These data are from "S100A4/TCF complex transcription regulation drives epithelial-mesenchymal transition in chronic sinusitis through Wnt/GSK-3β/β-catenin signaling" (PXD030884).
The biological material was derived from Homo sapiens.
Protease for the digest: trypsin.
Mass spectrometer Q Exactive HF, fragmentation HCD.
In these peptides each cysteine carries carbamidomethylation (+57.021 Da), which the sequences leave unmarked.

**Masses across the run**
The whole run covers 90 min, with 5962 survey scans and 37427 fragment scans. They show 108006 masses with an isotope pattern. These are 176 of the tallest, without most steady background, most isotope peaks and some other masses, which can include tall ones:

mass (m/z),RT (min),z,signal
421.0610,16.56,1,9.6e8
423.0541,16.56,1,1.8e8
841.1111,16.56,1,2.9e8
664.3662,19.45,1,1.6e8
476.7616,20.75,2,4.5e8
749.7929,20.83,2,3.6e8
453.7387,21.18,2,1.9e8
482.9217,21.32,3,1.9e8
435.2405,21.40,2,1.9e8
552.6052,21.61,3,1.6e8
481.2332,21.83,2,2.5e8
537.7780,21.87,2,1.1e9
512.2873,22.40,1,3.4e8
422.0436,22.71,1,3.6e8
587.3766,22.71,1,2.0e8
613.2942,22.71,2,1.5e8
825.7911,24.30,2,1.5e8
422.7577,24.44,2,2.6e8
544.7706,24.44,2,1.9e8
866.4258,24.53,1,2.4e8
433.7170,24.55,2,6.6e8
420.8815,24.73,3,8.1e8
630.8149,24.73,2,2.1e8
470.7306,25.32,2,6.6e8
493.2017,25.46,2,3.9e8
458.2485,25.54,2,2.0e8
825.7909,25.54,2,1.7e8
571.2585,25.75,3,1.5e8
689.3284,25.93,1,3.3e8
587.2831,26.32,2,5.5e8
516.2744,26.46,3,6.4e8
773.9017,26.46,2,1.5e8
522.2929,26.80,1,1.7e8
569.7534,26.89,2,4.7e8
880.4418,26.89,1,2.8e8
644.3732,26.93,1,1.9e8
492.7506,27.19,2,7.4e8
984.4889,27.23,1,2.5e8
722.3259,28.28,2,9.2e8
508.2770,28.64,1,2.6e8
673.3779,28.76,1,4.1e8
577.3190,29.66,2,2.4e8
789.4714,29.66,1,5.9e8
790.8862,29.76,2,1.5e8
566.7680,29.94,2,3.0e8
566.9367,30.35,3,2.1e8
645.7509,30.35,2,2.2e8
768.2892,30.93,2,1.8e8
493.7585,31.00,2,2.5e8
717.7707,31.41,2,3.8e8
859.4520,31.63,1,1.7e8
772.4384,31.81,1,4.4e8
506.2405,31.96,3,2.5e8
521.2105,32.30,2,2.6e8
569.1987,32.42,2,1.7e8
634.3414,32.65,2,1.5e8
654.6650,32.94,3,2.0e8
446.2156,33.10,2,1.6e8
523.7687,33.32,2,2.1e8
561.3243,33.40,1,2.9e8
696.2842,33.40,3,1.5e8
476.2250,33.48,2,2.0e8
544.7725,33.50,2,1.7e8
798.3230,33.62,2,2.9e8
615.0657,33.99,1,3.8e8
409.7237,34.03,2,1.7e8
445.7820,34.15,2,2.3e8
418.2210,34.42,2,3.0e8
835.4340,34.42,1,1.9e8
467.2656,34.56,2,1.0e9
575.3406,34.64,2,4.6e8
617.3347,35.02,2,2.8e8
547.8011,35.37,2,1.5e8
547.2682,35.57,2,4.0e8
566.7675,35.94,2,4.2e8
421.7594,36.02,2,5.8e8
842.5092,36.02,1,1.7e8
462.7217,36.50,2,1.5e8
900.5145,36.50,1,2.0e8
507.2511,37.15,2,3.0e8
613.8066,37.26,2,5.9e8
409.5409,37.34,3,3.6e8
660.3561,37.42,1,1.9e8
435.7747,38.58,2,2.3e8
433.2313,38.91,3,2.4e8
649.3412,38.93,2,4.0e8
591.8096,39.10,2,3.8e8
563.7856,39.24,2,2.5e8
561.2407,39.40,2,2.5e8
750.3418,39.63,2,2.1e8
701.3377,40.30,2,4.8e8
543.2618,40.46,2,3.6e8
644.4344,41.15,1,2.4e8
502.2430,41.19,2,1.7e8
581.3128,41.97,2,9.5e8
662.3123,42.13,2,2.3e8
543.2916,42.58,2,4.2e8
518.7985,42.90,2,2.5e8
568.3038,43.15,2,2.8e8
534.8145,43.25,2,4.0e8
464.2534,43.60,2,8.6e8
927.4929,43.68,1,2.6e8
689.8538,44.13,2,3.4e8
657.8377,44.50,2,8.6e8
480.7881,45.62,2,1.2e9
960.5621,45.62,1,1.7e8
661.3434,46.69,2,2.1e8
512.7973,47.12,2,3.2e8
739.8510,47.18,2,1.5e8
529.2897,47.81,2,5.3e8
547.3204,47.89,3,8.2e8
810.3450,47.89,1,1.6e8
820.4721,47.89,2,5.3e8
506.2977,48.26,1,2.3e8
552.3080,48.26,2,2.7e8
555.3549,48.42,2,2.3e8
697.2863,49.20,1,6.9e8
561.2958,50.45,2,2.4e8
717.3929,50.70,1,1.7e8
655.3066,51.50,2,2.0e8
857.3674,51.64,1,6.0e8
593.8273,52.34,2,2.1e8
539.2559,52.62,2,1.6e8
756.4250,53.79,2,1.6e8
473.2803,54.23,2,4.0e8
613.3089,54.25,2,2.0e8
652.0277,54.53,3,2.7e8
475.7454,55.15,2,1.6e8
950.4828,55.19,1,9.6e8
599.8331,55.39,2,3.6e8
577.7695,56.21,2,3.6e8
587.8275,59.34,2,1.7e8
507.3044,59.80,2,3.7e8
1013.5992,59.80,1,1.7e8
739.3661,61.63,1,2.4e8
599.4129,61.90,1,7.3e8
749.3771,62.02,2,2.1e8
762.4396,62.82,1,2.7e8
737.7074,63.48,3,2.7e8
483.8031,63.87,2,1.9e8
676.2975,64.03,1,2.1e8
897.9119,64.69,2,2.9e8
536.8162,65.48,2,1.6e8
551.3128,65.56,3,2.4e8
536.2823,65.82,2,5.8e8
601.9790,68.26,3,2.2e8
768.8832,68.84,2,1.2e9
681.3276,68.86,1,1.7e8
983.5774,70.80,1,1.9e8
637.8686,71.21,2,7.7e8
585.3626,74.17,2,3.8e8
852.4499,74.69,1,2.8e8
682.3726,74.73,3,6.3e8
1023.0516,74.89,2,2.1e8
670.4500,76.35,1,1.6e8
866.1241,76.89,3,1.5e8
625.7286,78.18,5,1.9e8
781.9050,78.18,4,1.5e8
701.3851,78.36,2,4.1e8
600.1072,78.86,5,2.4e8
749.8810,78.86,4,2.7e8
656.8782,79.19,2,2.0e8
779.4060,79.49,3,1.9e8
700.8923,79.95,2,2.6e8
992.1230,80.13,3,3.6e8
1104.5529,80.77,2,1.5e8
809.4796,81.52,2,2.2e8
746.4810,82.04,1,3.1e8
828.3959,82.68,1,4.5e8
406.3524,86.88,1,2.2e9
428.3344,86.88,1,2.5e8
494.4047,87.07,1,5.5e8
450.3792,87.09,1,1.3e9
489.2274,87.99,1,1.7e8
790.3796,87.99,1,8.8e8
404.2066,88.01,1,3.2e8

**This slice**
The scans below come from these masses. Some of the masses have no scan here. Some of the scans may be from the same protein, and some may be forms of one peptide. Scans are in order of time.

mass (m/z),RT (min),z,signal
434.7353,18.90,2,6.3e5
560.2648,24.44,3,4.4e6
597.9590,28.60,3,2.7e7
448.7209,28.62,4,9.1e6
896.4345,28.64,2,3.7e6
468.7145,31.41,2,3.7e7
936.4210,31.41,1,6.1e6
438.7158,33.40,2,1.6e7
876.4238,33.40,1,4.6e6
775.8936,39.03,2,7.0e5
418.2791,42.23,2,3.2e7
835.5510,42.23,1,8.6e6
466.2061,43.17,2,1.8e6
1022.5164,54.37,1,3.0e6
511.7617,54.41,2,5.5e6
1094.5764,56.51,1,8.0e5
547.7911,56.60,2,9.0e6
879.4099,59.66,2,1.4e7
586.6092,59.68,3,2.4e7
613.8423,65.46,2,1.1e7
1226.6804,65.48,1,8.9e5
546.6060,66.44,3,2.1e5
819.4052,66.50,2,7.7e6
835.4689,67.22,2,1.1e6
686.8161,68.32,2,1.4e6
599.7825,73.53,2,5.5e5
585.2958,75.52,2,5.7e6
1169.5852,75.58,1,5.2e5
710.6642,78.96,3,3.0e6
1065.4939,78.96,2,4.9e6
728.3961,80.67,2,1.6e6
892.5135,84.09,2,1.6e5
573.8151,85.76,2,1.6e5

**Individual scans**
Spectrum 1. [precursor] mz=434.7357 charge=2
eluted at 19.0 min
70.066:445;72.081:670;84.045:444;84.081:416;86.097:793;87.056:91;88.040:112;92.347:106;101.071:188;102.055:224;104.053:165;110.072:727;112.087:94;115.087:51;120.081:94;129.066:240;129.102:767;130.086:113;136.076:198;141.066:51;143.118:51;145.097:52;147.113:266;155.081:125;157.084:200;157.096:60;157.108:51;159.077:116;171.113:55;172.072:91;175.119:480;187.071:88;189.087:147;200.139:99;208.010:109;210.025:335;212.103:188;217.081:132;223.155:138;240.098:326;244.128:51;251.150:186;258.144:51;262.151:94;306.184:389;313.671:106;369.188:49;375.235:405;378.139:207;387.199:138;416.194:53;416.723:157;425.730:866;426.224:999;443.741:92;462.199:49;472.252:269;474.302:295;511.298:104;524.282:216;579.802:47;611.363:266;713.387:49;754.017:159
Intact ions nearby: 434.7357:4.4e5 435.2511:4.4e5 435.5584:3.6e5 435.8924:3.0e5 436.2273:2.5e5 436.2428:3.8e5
Identified fragments:
175.119 y1+ +R
375.235 y3+ +SL
474.302 y4+ +V
611.363 y5+ +H
306.184 y5++
157.108 y1-H2O+
240.098 b2-H2O+
378.139 b3-NH3+
101.071 a1+
425.730 precursor-H2O++
426.224 precursor-NH3++
72.081 imm. V
84.045 imm. E-H2O
86.097 imm. L/I
102.055 imm. E
110.072 imm. H
112.087 imm. R-NH3
Hits: {"QEHVSLR": "90%"}

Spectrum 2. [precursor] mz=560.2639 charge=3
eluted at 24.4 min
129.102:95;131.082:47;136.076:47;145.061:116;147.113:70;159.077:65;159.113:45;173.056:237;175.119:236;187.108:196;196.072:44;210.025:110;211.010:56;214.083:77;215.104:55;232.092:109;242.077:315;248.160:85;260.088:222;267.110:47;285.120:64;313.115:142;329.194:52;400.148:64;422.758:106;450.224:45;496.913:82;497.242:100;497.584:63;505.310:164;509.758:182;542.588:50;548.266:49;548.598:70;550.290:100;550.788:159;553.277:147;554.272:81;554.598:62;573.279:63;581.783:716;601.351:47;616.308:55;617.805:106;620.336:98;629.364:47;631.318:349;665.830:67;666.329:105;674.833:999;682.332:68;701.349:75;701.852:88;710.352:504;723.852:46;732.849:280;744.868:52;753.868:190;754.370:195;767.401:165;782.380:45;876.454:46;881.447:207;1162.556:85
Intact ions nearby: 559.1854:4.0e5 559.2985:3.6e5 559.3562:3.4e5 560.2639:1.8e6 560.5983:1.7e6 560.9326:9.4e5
Identified fragments:
175.119 y1+ +R
505.310 y4+ +TTK
620.336 y5+ +D
767.401 y6+ +F
881.447 y7+ +N
509.758 y8++ +H
553.277 y9++ +S
1162.556 y10+ +G
581.783 y10++
631.318 y11++ +V
674.833 y12++ +S
710.352 y13++ +A
753.868 y14++ +S
782.380 y15++ +G
173.056 b2+ +DG
260.088 b3+ +S
665.830 y12-H2O++
701.349 y13-H2O++
744.868 y14-H2O++
242.077 b3-H2O+
313.115 b4-H2O+
400.148 b5-H2O+
145.061 a2+
232.092 a3+
131.082 int. SA-CO
159.077 int. SA
159.113 int. SV-CO
187.108 int. SV
666.329 y12-H2O++ isotope
701.852 y13-H2O++ isotope
754.370 y14++ isotope
Hits: {"DGSASVGSHNFDTTKR": "99%"}

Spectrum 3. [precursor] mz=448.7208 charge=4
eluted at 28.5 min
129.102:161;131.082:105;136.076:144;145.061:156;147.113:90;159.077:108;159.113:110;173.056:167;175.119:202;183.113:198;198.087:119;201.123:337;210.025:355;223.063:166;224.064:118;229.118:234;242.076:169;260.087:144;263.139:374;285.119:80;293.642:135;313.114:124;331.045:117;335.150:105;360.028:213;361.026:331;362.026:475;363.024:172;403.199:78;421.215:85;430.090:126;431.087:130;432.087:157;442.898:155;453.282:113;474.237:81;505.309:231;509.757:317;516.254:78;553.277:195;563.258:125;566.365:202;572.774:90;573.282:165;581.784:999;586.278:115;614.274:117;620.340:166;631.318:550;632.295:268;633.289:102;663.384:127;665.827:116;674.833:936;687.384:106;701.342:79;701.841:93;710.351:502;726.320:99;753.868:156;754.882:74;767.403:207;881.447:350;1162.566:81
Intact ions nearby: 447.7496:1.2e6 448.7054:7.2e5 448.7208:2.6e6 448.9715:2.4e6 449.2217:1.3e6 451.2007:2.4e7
Against scan 2, this peptide measures about 113.08 Da heavier. The peaks in common include scan 2's y8++, y9++, y10+, y10++, y11++, y12++, y13++ and y14++.
Identified fragments:
175.119 y1+ +R
505.309 y4+ +TTK
620.340 y5+ +D
767.403 y6+ +F
881.447 y7+ +N
509.757 y8++ +H
553.277 y9++ +S
1162.566 y10+ +G
581.784 y10++
631.318 y11++ +V
421.215 y11+++
674.833 y12++ +S
710.351 y13++ +A
753.868 y14++ +S
229.118 b2+ +LD
572.774 y10-H2O++
665.827 y12-H2O++
701.342 y13-H2O++
701.841 y13-NH3++
201.123 a2+
131.082 int. SA-CO
145.061 int. GS
159.077 int. SA
173.056 int. DG
242.076 int. DGS-H2O
260.087 int. DGS
Hits: {"LDGSASVGSHNFDTTKR": "99%"}

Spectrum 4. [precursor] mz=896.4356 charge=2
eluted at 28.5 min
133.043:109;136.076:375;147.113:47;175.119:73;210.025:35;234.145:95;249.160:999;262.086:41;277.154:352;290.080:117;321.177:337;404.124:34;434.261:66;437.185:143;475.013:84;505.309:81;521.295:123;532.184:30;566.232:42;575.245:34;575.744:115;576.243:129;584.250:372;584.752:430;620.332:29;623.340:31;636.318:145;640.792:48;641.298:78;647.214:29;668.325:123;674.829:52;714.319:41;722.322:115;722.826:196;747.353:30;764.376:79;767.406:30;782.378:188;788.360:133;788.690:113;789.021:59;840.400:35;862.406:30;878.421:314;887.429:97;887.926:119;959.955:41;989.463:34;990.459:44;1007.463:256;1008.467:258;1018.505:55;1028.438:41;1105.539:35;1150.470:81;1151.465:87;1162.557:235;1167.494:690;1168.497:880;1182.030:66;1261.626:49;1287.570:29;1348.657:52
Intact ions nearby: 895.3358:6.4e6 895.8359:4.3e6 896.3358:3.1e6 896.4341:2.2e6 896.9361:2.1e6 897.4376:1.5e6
Same neutral mass as scan 3, in a different charge state and at about the same time. The peaks in common include that scan's y1+, y4+, y5+, y6+, y10+ and y12++.
Identified fragments:
175.119 y1+ +R
505.309 y4+ +TTK
620.332 y5+ +D
767.406 y6+ +F
1018.505 y8+ +HN
1105.539 y9+ +S
1162.557 y10+ +G
1261.626 y11+ +V
1348.657 y12+ +S
674.829 y12++
782.378 y15++ +GSA
1287.570 b13+
1007.463 b11-H2O+
887.429 precursor-H2O++
887.926 precursor-NH3++
1008.467 b11-H2O+ isotope
Hits: {"LDGSASVGSHNFDTTKR": "90%"}

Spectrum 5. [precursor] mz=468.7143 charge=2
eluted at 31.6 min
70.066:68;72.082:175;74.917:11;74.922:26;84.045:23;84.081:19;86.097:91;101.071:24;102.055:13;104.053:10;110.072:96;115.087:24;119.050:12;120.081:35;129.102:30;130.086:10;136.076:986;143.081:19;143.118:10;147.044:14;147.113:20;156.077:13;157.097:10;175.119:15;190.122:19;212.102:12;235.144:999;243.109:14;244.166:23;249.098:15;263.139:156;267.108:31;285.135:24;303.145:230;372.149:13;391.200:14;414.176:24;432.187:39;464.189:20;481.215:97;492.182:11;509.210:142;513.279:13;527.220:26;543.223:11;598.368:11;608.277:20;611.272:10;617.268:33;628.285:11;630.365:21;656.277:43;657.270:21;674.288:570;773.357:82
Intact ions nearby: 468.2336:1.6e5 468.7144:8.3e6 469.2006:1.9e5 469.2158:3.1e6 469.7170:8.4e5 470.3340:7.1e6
Identified fragments:
303.145 y2+ +HF
432.187 y3+ +E
617.268 y5+ +GQ
674.288 y6+ +G
773.357 y7+ +V
263.139 b2+ +YV
285.135 y2-H2O+
414.176 y3-H2O+
543.223 y4-NH3+
656.277 y6-H2O+
235.144 a2+
129.102 int. VG-CO
157.097 int. VG
243.109 int. GGQ
249.098 int. EH-H2O
267.108 int. EH
372.149 int. GGQE
72.082 imm. V
84.045 imm. E-H2O
101.071 imm. Q
102.055 imm. E
110.072 imm. H
120.081 imm. F
136.076 imm. Y
Hits: {"YVGGQEHF": "99%"}

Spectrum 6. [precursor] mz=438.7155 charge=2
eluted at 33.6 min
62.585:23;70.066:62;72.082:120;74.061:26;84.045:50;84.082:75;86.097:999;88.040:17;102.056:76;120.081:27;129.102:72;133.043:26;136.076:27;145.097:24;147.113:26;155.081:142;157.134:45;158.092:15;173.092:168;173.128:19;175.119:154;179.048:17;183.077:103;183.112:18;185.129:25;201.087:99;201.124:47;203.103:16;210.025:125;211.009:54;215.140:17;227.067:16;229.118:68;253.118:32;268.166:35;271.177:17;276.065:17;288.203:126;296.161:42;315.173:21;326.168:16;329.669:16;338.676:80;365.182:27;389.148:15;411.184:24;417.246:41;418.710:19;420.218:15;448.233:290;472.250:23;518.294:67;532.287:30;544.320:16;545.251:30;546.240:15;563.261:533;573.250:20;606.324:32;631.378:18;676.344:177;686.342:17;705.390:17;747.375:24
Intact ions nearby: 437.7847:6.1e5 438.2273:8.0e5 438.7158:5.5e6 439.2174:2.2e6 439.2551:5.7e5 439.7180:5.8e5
Identified fragments:
175.119 y1+ +R
288.203 y2+ +L
448.233 y3+ +C
563.261 y4+ +D
676.344 y5+ +L
338.676 y5++
747.375 y6+ +A
201.087 b2+ +EA
158.092 y1-NH3+
271.177 y2-NH3+
545.251 y4-H2O+
329.669 y5-H2O++
183.077 b2-H2O+
296.161 b3-H2O+
411.184 b4-H2O+
102.056 a1+
173.092 a2+
157.134 int. AL-CO
185.129 int. AL
201.124 int. LD-CO
229.118 int. LD
276.065 int. DC
389.148 int. LDC
84.045 imm. E-H2O
86.097 imm. L/I
88.040 imm. D
133.043 imm. C(cam)
Hits: {"EALDCLR": "99%"}

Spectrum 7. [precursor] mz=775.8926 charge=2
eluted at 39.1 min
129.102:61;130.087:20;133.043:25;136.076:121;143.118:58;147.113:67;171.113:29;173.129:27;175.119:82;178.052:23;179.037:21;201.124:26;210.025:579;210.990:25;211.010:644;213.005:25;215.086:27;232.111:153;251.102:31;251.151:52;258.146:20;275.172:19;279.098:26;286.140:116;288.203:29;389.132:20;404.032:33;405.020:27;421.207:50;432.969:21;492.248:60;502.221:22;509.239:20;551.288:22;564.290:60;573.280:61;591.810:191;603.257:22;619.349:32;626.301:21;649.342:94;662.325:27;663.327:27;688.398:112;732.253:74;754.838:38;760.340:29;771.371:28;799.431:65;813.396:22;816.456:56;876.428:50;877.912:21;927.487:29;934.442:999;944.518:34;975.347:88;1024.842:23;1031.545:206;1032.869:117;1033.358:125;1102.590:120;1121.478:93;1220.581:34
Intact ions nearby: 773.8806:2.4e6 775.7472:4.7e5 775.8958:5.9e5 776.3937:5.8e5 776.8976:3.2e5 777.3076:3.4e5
Identified fragments:
147.113 y1+ +K
275.172 y2+ +Q
688.398 y7+
816.456 y8+ +Q
944.518 y9+ +Q
1031.545 y10+ +S
1102.590 y11+ +A
171.113 b2+ +GL
286.140 b3+ +D
129.102 y1-H2O+
130.087 y1-NH3+
799.431 y8-NH3+
927.487 y9-NH3+
143.118 a2+
258.146 a3+
136.076 imm. Y
Hits: {"GLDYASQQGTAALQK": "99%"}

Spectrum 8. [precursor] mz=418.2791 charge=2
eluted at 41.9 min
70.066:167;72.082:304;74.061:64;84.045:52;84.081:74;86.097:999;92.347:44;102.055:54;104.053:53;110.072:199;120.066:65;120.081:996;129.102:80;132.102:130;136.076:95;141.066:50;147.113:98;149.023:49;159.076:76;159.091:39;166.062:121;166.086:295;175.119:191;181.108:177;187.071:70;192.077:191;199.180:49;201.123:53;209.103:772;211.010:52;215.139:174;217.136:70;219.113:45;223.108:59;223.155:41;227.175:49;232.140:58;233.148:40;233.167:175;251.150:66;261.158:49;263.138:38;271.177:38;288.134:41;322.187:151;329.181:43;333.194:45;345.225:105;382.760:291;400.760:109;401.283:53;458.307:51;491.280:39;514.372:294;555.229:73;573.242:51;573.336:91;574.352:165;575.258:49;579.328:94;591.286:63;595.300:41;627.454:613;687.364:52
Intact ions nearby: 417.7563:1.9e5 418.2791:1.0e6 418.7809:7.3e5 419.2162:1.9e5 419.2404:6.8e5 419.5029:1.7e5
Identified fragments:
175.119 y1+ +R
401.283 y3+ +IL
514.372 y4+ +L
627.454 y5+ +L
382.760 y6++ +H
209.103 b2+ +AH
322.187 b3+ +L
271.177 y2-NH3+
181.108 a2+
199.180 int. LL-CO
223.155 int. HL-CO
227.175 int. LL
251.150 int. HL
86.097 imm. L/I
110.072 imm. H
Hits: {"AHLLILR": "98%"}

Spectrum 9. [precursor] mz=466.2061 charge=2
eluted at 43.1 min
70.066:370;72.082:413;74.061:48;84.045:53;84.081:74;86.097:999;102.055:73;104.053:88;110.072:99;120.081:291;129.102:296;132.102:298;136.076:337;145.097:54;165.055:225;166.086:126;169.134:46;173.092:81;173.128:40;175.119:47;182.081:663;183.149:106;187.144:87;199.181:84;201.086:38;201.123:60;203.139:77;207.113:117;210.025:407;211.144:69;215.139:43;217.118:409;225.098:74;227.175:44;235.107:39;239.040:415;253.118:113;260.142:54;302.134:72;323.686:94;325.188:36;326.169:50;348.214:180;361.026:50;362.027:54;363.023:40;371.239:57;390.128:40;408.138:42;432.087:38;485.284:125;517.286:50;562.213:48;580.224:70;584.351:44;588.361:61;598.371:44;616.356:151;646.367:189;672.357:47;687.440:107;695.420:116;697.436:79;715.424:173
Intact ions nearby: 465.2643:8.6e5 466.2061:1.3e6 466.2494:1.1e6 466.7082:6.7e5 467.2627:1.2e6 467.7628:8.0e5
Identified fragments:
182.081 y1+ +Y
253.118 y2+ +A
173.092 b2+ +TA
302.134 b3+ +E
580.224 b5+ +YD
235.107 y2-H2O+
562.213 b5-H2O+
74.061 a1+
145.097 a2+
390.128 int. EYD-H2O
408.138 int. EYD
72.082 imm. V
84.045 imm. E-H2O
102.055 imm. E
136.076 imm. Y
Hits: {"TAEYDVAY": "70%", "another sequence or form": "30%"}

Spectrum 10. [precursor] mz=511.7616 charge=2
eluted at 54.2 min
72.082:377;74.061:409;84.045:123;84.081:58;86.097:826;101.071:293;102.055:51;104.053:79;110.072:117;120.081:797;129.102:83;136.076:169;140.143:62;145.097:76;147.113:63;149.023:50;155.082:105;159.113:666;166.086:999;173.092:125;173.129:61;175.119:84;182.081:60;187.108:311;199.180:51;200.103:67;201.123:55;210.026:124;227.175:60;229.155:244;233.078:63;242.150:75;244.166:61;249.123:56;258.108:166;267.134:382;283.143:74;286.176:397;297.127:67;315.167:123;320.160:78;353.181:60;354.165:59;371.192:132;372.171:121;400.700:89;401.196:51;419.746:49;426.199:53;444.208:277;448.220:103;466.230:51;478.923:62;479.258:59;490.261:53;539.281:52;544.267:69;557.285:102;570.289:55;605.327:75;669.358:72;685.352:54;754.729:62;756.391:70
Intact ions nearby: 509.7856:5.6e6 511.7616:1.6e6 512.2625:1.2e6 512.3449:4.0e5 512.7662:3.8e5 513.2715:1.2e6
Identified fragments:
166.086 y1+ +F
267.134 y2+ +T
466.230 y4+ +QA
187.108 b2+ +SV
315.167 b3+ +Q
444.208 b4+ +E
685.352 b6+ +IQ
756.391 b7+ +A
249.123 y2-H2O+
320.160 y3-H2O+
448.220 y4-H2O+
426.199 b4-H2O+
539.281 b5-H2O+
159.113 a2+
145.097 int. AT-CO
155.082 int. AT-H2O
173.092 int. AT
200.103 int. QA
242.150 int. IQ
258.108 int. QE
353.181 int. QEI-H2O
371.192 int. QEI
72.082 imm. V
74.061 imm. T
84.045 imm. E-H2O
86.097 imm. L/I
101.071 imm. Q
102.055 imm. E
120.081 imm. F
Hits: {"SVQEIQATF": "99%"}

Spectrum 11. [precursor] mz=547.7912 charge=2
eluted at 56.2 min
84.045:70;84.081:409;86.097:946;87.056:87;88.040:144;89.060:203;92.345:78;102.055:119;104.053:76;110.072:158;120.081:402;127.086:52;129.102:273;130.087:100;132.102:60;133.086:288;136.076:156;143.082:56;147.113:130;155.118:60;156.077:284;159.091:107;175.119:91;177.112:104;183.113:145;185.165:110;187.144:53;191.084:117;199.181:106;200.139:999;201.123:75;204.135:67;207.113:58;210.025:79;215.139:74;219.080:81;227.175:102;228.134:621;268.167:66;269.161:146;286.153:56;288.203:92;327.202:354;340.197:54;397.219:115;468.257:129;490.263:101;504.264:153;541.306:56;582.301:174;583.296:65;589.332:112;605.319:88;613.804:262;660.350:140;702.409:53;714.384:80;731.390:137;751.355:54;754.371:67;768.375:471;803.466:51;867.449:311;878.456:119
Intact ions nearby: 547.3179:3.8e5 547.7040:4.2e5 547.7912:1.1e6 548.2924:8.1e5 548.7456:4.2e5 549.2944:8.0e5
Identified fragments:
156.077 y1+ +H
269.161 y2+ +L
340.197 y3+ +A
397.219 y4+ +G
468.257 y5+ +A
582.301 y6+ +N
768.375 y7+ +W
867.449 y8+ +V
228.134 b2+ +NL
327.202 b3+ +V
751.355 y7-NH3+
87.056 a1+
200.139 a2+
286.153 int. VW
86.097 imm. L/I
110.072 imm. H
159.091 imm. W
Hits: {"NLVWNAGALH": "99%"}

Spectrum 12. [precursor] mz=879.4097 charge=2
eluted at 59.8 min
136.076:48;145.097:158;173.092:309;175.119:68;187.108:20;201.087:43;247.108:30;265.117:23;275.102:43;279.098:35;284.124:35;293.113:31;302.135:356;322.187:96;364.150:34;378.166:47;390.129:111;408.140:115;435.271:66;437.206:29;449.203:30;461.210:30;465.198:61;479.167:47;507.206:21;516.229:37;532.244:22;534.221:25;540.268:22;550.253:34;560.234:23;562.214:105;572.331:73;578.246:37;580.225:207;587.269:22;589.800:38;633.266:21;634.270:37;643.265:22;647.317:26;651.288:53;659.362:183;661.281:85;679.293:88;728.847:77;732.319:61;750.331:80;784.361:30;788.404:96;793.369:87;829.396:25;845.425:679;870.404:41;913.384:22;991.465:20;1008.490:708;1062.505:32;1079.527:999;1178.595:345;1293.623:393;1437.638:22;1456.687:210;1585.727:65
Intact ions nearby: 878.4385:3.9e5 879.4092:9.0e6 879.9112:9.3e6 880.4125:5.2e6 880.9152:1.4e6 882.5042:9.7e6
Identified fragments:
175.119 y1+ +R
322.187 y2+ +F
435.271 y3+ +L
572.331 y4+ +H
659.362 y5+ +S
788.404 y6+ +E
845.425 y7+ +G
1008.490 y8+ +Y
1079.527 y9+ +A
540.268 y9++
1178.595 y10+ +V
589.800 y10++
1293.623 y11+ +D
647.317 y11++
1456.687 y12+ +Y
728.847 y12++
1585.727 y13+ +E
793.369 y13++
173.092 b2+ +TA
302.135 b3+ +E
465.198 b4+ +Y
580.225 b5+ +D
679.293 b6+ +V
750.331 b7+ +A
991.465 y8-NH3+
1062.505 y9-NH3+
784.361 y13-H2O++
284.124 b3-H2O+
562.214 b5-H2O+
661.281 b6-H2O+
732.319 b7-H2O+
145.097 a2+
437.206 a4+
870.404 precursor-H2O++
201.087 int. AE
265.117 int. EY-CO
275.102 int. EY-H2O
279.098 int. YD
293.113 int. EY
364.150 int. AEY
378.166 int. YDV
390.129 int. EYD-H2O
408.140 int. EYD
449.203 int. YDVA
507.206 int. EYDV
136.076 imm. Y
Hits: {"TAEYDVAYGESHLFR": "99%"}

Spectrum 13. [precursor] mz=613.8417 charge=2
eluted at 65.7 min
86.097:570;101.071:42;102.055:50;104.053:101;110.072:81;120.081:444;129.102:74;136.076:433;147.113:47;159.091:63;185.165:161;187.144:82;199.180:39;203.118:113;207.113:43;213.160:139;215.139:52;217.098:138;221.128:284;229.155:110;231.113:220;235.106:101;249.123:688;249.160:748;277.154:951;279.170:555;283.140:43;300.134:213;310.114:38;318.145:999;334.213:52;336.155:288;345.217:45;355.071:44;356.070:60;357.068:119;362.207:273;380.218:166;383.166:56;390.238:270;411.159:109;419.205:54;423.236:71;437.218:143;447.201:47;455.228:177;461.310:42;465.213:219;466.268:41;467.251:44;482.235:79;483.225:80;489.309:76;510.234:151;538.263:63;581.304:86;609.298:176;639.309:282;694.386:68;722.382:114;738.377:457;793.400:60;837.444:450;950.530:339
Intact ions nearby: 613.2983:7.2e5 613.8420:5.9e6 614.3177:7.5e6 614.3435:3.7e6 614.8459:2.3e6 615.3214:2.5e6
Identified fragments:
229.155 y2+ +PL
423.236 y4+ +GH
538.263 y5+ +D
639.309 y6+ +T
738.377 y7+ +V
837.444 y8+ +V
950.530 y9+ +I
277.154 b2+ +YL
390.238 b3+ +I
489.309 b4+ +V
249.160 a2+
461.310 a4+
310.114 int. DGH
411.159 int. TDGH
86.097 imm. L/I
110.072 imm. H
136.076 imm. Y
Hits: {"YLIVVTDGHPL": "99%"}

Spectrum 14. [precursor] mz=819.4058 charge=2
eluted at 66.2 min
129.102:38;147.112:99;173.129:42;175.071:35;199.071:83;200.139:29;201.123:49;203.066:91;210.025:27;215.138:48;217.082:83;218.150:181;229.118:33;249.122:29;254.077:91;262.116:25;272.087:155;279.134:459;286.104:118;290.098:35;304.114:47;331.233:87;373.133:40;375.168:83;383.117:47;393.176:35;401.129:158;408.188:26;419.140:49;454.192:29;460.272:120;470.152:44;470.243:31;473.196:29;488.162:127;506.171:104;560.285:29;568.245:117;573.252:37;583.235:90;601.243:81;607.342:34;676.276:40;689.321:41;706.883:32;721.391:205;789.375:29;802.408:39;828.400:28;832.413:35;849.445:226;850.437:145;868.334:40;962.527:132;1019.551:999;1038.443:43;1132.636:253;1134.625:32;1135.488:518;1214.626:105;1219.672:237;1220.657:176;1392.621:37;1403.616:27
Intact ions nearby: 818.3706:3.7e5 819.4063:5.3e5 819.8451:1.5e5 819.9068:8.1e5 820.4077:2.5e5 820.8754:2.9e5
Identified fragments:
147.112 y1+ +K
218.150 y2+ +A
331.233 y3+ +I
460.272 y4+ +E
607.342 y5+ +F
721.391 y6+ +N
849.445 y7+ +Q
962.527 y8+ +L
1019.551 y9+ +G
1132.636 y10+ +I
1219.672 y11+ +S
203.066 b2+ +DS
290.098 b3+ +S
419.140 b4+ +E
506.171 b5+ +S
676.276 b7+ +IG
129.102 y1-H2O+
200.139 y2-H2O+
201.123 y2-NH3+
832.413 y7-NH3+
272.087 b3-H2O+
401.129 b4-H2O+
488.162 b5-H2O+
601.243 b6-H2O+
1403.616 b13-NH3+
175.071 a2+
199.071 int. SE-H2O
217.082 int. SE
262.116 int. NF
286.104 int. SSE-H2O
304.114 int. SSE
Hits: {"DSSESIGLQNFEIAK": "99%"}

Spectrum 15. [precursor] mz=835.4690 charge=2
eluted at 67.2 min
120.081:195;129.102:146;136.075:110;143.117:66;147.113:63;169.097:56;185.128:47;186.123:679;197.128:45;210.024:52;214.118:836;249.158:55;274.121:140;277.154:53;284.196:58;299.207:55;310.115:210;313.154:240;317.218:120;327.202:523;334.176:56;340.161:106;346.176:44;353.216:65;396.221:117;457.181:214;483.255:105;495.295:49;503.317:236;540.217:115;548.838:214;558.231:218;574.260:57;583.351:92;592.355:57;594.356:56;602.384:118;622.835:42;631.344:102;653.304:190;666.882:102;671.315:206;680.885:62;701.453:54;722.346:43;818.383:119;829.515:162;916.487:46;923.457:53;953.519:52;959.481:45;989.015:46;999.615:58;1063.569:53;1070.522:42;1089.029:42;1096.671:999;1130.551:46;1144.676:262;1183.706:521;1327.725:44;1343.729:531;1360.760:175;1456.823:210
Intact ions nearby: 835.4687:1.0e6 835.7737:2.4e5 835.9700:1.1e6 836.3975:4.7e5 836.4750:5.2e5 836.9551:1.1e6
Identified fragments:
147.113 y1+ +K
317.218 y3+ +GI
503.317 y5+ +SV
602.384 y6+ +V
701.453 y7+ +V
829.515 y8+ +Q
999.615 y10+ +GI
1096.671 y11+ +P
548.838 y11++
1183.706 y12+ +S
592.355 y12++
1343.729 y13+ +C
1456.823 y14+ +L
214.118 b2+ +NV
327.202 b3+ +L
574.260 b5+ +CS
671.315 b6+ +P
129.102 y1-H2O+
583.351 y12-H2O++
653.304 b6-H2O+
186.123 a2+
299.207 a3+
274.121 int. LC
396.221 int. PGIQ
495.295 int. PGIQV
594.356 int. PGIQVV
Hits: {"NVLCSPGIQVVSVGIK": "99%"}

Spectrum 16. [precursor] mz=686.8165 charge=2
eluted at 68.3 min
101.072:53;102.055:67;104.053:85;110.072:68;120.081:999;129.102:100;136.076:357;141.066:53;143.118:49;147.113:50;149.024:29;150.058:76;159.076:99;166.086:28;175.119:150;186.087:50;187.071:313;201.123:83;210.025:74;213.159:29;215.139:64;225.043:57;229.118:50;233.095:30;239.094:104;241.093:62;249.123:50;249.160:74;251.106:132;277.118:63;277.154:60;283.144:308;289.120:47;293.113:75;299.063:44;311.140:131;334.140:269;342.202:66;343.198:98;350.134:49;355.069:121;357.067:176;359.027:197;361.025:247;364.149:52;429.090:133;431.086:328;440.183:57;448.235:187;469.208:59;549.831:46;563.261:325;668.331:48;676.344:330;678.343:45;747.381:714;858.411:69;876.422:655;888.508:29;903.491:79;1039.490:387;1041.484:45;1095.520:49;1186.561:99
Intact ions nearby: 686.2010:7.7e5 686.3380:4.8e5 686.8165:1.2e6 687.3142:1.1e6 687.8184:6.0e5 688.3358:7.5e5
Relative to scan 6, the neutral mass is about 496.20 Da heavier. The peaks in common include scan 6's y1+, y3+, y4+, y5+ and y6+.
Identified fragments:
175.119 y1+ +R
448.235 y3+ +CL
563.261 y4+ +D
676.344 y5+ +L
747.381 y6+ +A
876.422 y7+ +E
1039.490 y8+ +Y
1186.561 y9+ +F
187.071 b2+ +GE
334.140 b3+ +F
858.411 y7-H2O+
159.076 a2+
201.123 int. LD-CO
229.118 int. LD
249.123 int. EF-CO
277.118 int. EF
283.144 int. FY-CO
293.113 int. YE
311.140 int. FY
364.149 int. YEA
440.183 int. EFY
102.055 imm. E
120.081 imm. F
136.076 imm. Y
Hits: {"GEFYEALDCLR": "99%"}

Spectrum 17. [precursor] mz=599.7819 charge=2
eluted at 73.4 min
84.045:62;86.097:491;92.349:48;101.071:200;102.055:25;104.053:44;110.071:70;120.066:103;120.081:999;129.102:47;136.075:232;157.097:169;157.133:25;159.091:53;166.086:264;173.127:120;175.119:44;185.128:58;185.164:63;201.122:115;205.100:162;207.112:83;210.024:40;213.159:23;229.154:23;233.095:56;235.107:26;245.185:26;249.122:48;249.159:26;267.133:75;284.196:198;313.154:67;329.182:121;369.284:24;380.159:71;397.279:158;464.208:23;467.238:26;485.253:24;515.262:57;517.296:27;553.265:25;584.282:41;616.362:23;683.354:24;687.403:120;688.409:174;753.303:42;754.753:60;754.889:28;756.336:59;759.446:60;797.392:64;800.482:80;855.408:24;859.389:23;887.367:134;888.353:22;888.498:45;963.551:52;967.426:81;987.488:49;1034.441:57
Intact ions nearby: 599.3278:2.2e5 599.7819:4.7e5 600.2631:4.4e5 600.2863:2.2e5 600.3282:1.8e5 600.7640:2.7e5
Identified fragments:
120.066 y1+ +T
267.133 y2+ +F
553.265 y6+
201.122 b2+ +SL
329.182 b3+ +Q
515.262 b4+ +W
102.055 y1-H2O+
249.122 y2-H2O+
464.208 y5-H2O+
173.127 a2+
84.045 imm. Q-NH3
86.097 imm. L/I
101.071 imm. Q
104.053 imm. M
120.081 imm. F
159.091 imm. W
Hits: {"SLQWMAGGTFT": "80%", "another sequence or form": "20%"}

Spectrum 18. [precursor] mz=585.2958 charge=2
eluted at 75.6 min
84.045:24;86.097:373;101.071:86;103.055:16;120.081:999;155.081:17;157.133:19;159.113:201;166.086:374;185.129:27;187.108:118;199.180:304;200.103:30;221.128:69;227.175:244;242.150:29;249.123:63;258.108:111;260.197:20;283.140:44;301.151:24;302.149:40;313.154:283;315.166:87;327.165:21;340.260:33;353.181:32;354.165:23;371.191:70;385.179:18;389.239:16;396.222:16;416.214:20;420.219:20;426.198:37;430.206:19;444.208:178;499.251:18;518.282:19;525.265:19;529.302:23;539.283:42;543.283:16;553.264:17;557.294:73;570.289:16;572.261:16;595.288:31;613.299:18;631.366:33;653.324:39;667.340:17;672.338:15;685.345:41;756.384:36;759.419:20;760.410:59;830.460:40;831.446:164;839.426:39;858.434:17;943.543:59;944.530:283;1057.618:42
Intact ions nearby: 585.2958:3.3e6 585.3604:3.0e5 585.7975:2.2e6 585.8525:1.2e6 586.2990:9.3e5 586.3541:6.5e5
Against scan 10, the neutral mass is about 147.07 Da heavier. Shared peaks include that scan's b2+, b3+, b4+, b6+, b7+ and y1+. Moved by the same mass: that scan's y4+ to 613.299 (y5+ here).
Identified fragments:
166.086 y1+ +F
313.154 y2+ +F
613.299 y5+ +QAT
187.108 b2+ +SV
315.166 b3+ +Q
444.208 b4+ +E
557.294 b5+ +I
685.345 b6+ +Q
756.384 b7+ +A
595.288 y5-H2O+
426.198 b4-H2O+
539.283 b5-H2O+
667.340 b6-H2O+
839.426 b8-H2O+
159.113 a2+
416.214 a4+
529.302 a5+
200.103 int. QA
221.128 int. TF-CO
242.150 int. IQ
249.123 int. TF
258.108 int. QE
283.140 int. QAT-H2O
301.151 int. QAT
353.181 int. QEI-H2O
371.191 int. QEI
499.251 int. QEIQ
84.045 imm. E-H2O
86.097 imm. L/I
101.071 imm. Q
120.081 imm. F
Hits: {"SVQEIQATFF": "99%"}

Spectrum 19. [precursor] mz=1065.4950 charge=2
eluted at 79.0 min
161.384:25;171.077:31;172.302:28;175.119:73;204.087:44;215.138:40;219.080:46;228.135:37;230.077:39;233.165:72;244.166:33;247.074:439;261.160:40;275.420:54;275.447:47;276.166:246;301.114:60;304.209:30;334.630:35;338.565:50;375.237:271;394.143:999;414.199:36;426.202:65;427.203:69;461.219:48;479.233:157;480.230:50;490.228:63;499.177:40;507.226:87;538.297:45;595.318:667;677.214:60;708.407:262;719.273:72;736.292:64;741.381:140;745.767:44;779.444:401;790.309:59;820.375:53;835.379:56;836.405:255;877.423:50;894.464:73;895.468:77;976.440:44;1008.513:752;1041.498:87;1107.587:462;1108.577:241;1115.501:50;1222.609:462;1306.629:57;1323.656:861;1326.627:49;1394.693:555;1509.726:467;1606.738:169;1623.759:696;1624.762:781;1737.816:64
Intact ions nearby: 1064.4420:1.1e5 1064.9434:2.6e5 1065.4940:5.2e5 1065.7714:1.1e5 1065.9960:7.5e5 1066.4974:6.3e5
Identified fragments:
175.119 y1+ +R
276.166 y2+ +T
375.237 y3+ +V
538.297 y4+ +Y
595.318 y5+ +G
708.407 y6+ +L
779.444 y7+ +A
894.464 y8+ +D
1008.513 y9+ +N
1107.587 y10+ +V
1222.609 y11+ +D
1323.656 y12+ +T
1394.693 y13+ +A
1509.726 y14+ +D
1623.759 y15+ +N
247.074 b2+ +MD
394.143 b3+ +F
507.226 b4+ +I
736.292 b6+ +ND
1306.629 y12-NH3+
1606.738 y15-NH3+
719.273 b6-NH3+
790.309 b7-NH3+
219.080 a2+
479.233 a4+
228.135 int. IN
230.077 int. ND
233.165 int. FI-CO
261.160 int. FI
301.114 int. NDA
414.199 int. INDA
490.228 int. DFIN
895.468 y8+ isotope
1624.762 y15+ isotope
Hits: {"MDFINDATDVNDALGYVTR": "99%"}

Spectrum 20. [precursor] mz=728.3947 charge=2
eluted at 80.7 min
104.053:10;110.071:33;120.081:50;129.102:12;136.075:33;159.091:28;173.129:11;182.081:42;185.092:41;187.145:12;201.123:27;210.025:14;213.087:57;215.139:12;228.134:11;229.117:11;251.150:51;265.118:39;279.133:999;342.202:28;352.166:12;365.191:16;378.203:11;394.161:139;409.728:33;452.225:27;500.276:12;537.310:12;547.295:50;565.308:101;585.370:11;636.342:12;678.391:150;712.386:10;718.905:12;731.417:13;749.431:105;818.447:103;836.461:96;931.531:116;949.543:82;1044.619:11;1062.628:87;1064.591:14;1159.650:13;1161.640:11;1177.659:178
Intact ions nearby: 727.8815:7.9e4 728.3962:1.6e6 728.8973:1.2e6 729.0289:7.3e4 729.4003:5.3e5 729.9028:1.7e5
Identified fragments:
182.081 y1+ +Y
279.133 y2+ +P
394.161 y3+ +D
251.150 b2+ +LH
365.191 b3+ +N
452.225 b4+ +S
565.308 b5+ +L
678.391 b6+ +I
749.431 b7+ +A
836.461 b8+ +S
949.543 b9+ +I
1062.628 b10+ +L
1177.659 b11+ +D
547.295 b5-H2O+
731.417 b7-H2O+
818.447 b8-H2O+
409.728 b8-H2O++
931.531 b9-H2O+
1044.619 b10-H2O+
1159.650 b11-H2O+
537.310 a5+
173.129 int. SL-CO
185.092 int. DP-CO
201.123 int. SL
213.087 int. DP
229.117 int. LD
342.202 int. ILD
110.071 imm. H
136.075 imm. Y
Hits: {"LHNSLIASILDPY": "99%"}

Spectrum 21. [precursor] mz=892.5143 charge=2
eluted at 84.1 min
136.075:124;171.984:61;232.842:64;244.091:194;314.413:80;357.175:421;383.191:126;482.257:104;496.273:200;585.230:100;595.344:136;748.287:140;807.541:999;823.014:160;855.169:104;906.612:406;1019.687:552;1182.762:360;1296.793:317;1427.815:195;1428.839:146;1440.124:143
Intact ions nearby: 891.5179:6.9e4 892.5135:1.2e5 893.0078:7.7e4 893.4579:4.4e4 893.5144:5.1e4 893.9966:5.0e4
Identified fragments:
807.541 y7+
906.612 y8+ +V
1019.687 y9+ +I
1182.762 y10+ +Y
1296.793 y11+ +N
1427.815 y12+ +M
244.091 b2+ +QD
357.175 b3+ +I
585.230 b5-NH3+
748.287 b6-NH3+
136.075 imm. Y
Hits: {"QDIMNYIVPILVLPR": "99%"}

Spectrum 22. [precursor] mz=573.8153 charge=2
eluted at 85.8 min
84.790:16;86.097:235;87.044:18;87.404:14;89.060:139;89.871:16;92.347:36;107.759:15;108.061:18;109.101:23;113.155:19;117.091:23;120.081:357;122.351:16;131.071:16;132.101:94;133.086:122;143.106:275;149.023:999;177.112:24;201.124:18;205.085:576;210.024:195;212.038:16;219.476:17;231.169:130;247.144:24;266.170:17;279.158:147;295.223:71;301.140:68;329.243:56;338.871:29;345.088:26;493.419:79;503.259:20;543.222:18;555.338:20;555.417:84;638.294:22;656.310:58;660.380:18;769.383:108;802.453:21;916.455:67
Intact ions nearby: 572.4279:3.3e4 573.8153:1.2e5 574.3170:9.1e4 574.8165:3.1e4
Identified fragments:
132.101 y1+ +L
231.169 y2+ +V
543.222 b5+
656.310 b6+ +L
769.383 b7+ +L
916.455 b8+ +F
638.294 b6-H2O+
86.097 imm. L/I
120.081 imm. F
Hits: {"CGPIDLLFVL": "85%", "another sequence or form": "15%"}

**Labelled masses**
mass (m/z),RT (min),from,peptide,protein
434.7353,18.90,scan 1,QEHVSLR,COL6A1
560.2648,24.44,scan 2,DGSASVGSHNFDTTKR,COL6A1
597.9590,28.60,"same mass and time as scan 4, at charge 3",LDGSASVGSHNFDTTKR,COL6A1
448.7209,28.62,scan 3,LDGSASVGSHNFDTTKR,COL6A1
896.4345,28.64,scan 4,LDGSASVGSHNFDTTKR,COL6A1
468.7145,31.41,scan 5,YVGGQEHF,ORM1
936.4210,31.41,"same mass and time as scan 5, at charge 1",YVGGQEHF,ORM1
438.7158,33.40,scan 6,EALDCLR,ORM1
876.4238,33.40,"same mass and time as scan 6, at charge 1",EALDCLR,ORM1
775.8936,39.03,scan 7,GLDYASQQGTAALQK,BPI
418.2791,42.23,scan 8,AHLLILR,ORM1
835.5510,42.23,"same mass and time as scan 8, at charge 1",AHLLILR,ORM1
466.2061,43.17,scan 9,TAEYDVAY (uncertain),"COL6A1, if the peptide is right"
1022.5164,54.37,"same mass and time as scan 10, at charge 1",SVQEIQATF,ORM1 (or a close relative)
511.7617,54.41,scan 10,SVQEIQATF,ORM1 (or a close relative)
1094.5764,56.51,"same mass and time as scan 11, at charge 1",NLVWNAGALH,COL6A1
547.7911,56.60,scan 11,NLVWNAGALH,COL6A1
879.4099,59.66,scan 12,TAEYDVAYGESHLFR,COL6A1
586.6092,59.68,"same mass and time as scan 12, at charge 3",TAEYDVAYGESHLFR,COL6A1
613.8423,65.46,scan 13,YLIVVTDGHPL,COL6A1
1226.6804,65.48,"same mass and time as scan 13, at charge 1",YLIVVTDGHPL,COL6A1
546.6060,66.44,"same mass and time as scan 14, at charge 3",DSSESIGLQNFEIAK,COL6A1
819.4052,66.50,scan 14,DSSESIGLQNFEIAK,COL6A1
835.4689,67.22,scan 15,NVLCSPGIQVVSVGIK,COL6A1
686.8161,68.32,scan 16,GEFYEALDCLR,ORM1
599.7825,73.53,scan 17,SLQWMAGGTFT (uncertain),"COL6A1, if the peptide is right"
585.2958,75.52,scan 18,SVQEIQATFF,ORM1 (or a close relative)
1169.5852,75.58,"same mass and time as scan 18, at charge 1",SVQEIQATFF,ORM1 (or a close relative)
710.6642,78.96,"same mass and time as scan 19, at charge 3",MDFINDATDVNDALGYVTR,COL6A1
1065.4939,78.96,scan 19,MDFINDATDVNDALGYVTR,COL6A1
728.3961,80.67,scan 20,LHNSLIASILDPY,MRC1
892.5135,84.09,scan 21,QDIMNYIVPILVLPR,BPI
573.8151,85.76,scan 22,CGPIDLLFVL,COL6A1

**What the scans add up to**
- Scans 1, 2, 3, 4, 11, 12, 13, 14, 15, 19 and 22: 10 peptides of Collagen alpha-1(VI) chain (COL6A1, P12109). These scans cover residues 83-92, 152-162, 611-635, 671-677, 742-757, 834-850, 907-925 and 991-1005 of its 1028 residues. Scans 9 and 17 may belong here too.
- Scans 5, 6, 8, 10, 16 and 18: 6 peptides of Alpha-1-acid glycoprotein 1 (ORM1, P02763). These scans cover residues 58-67, 109-123 and 157-167 of its 201 residues. 2 of the peptides could also come from a close relative.
- Scans 7 and 21: 2 peptides of Bactericidal permeability-increasing protein (BPI, P17213). These scans cover residues 44-58 and 433-447 of its 487 residues.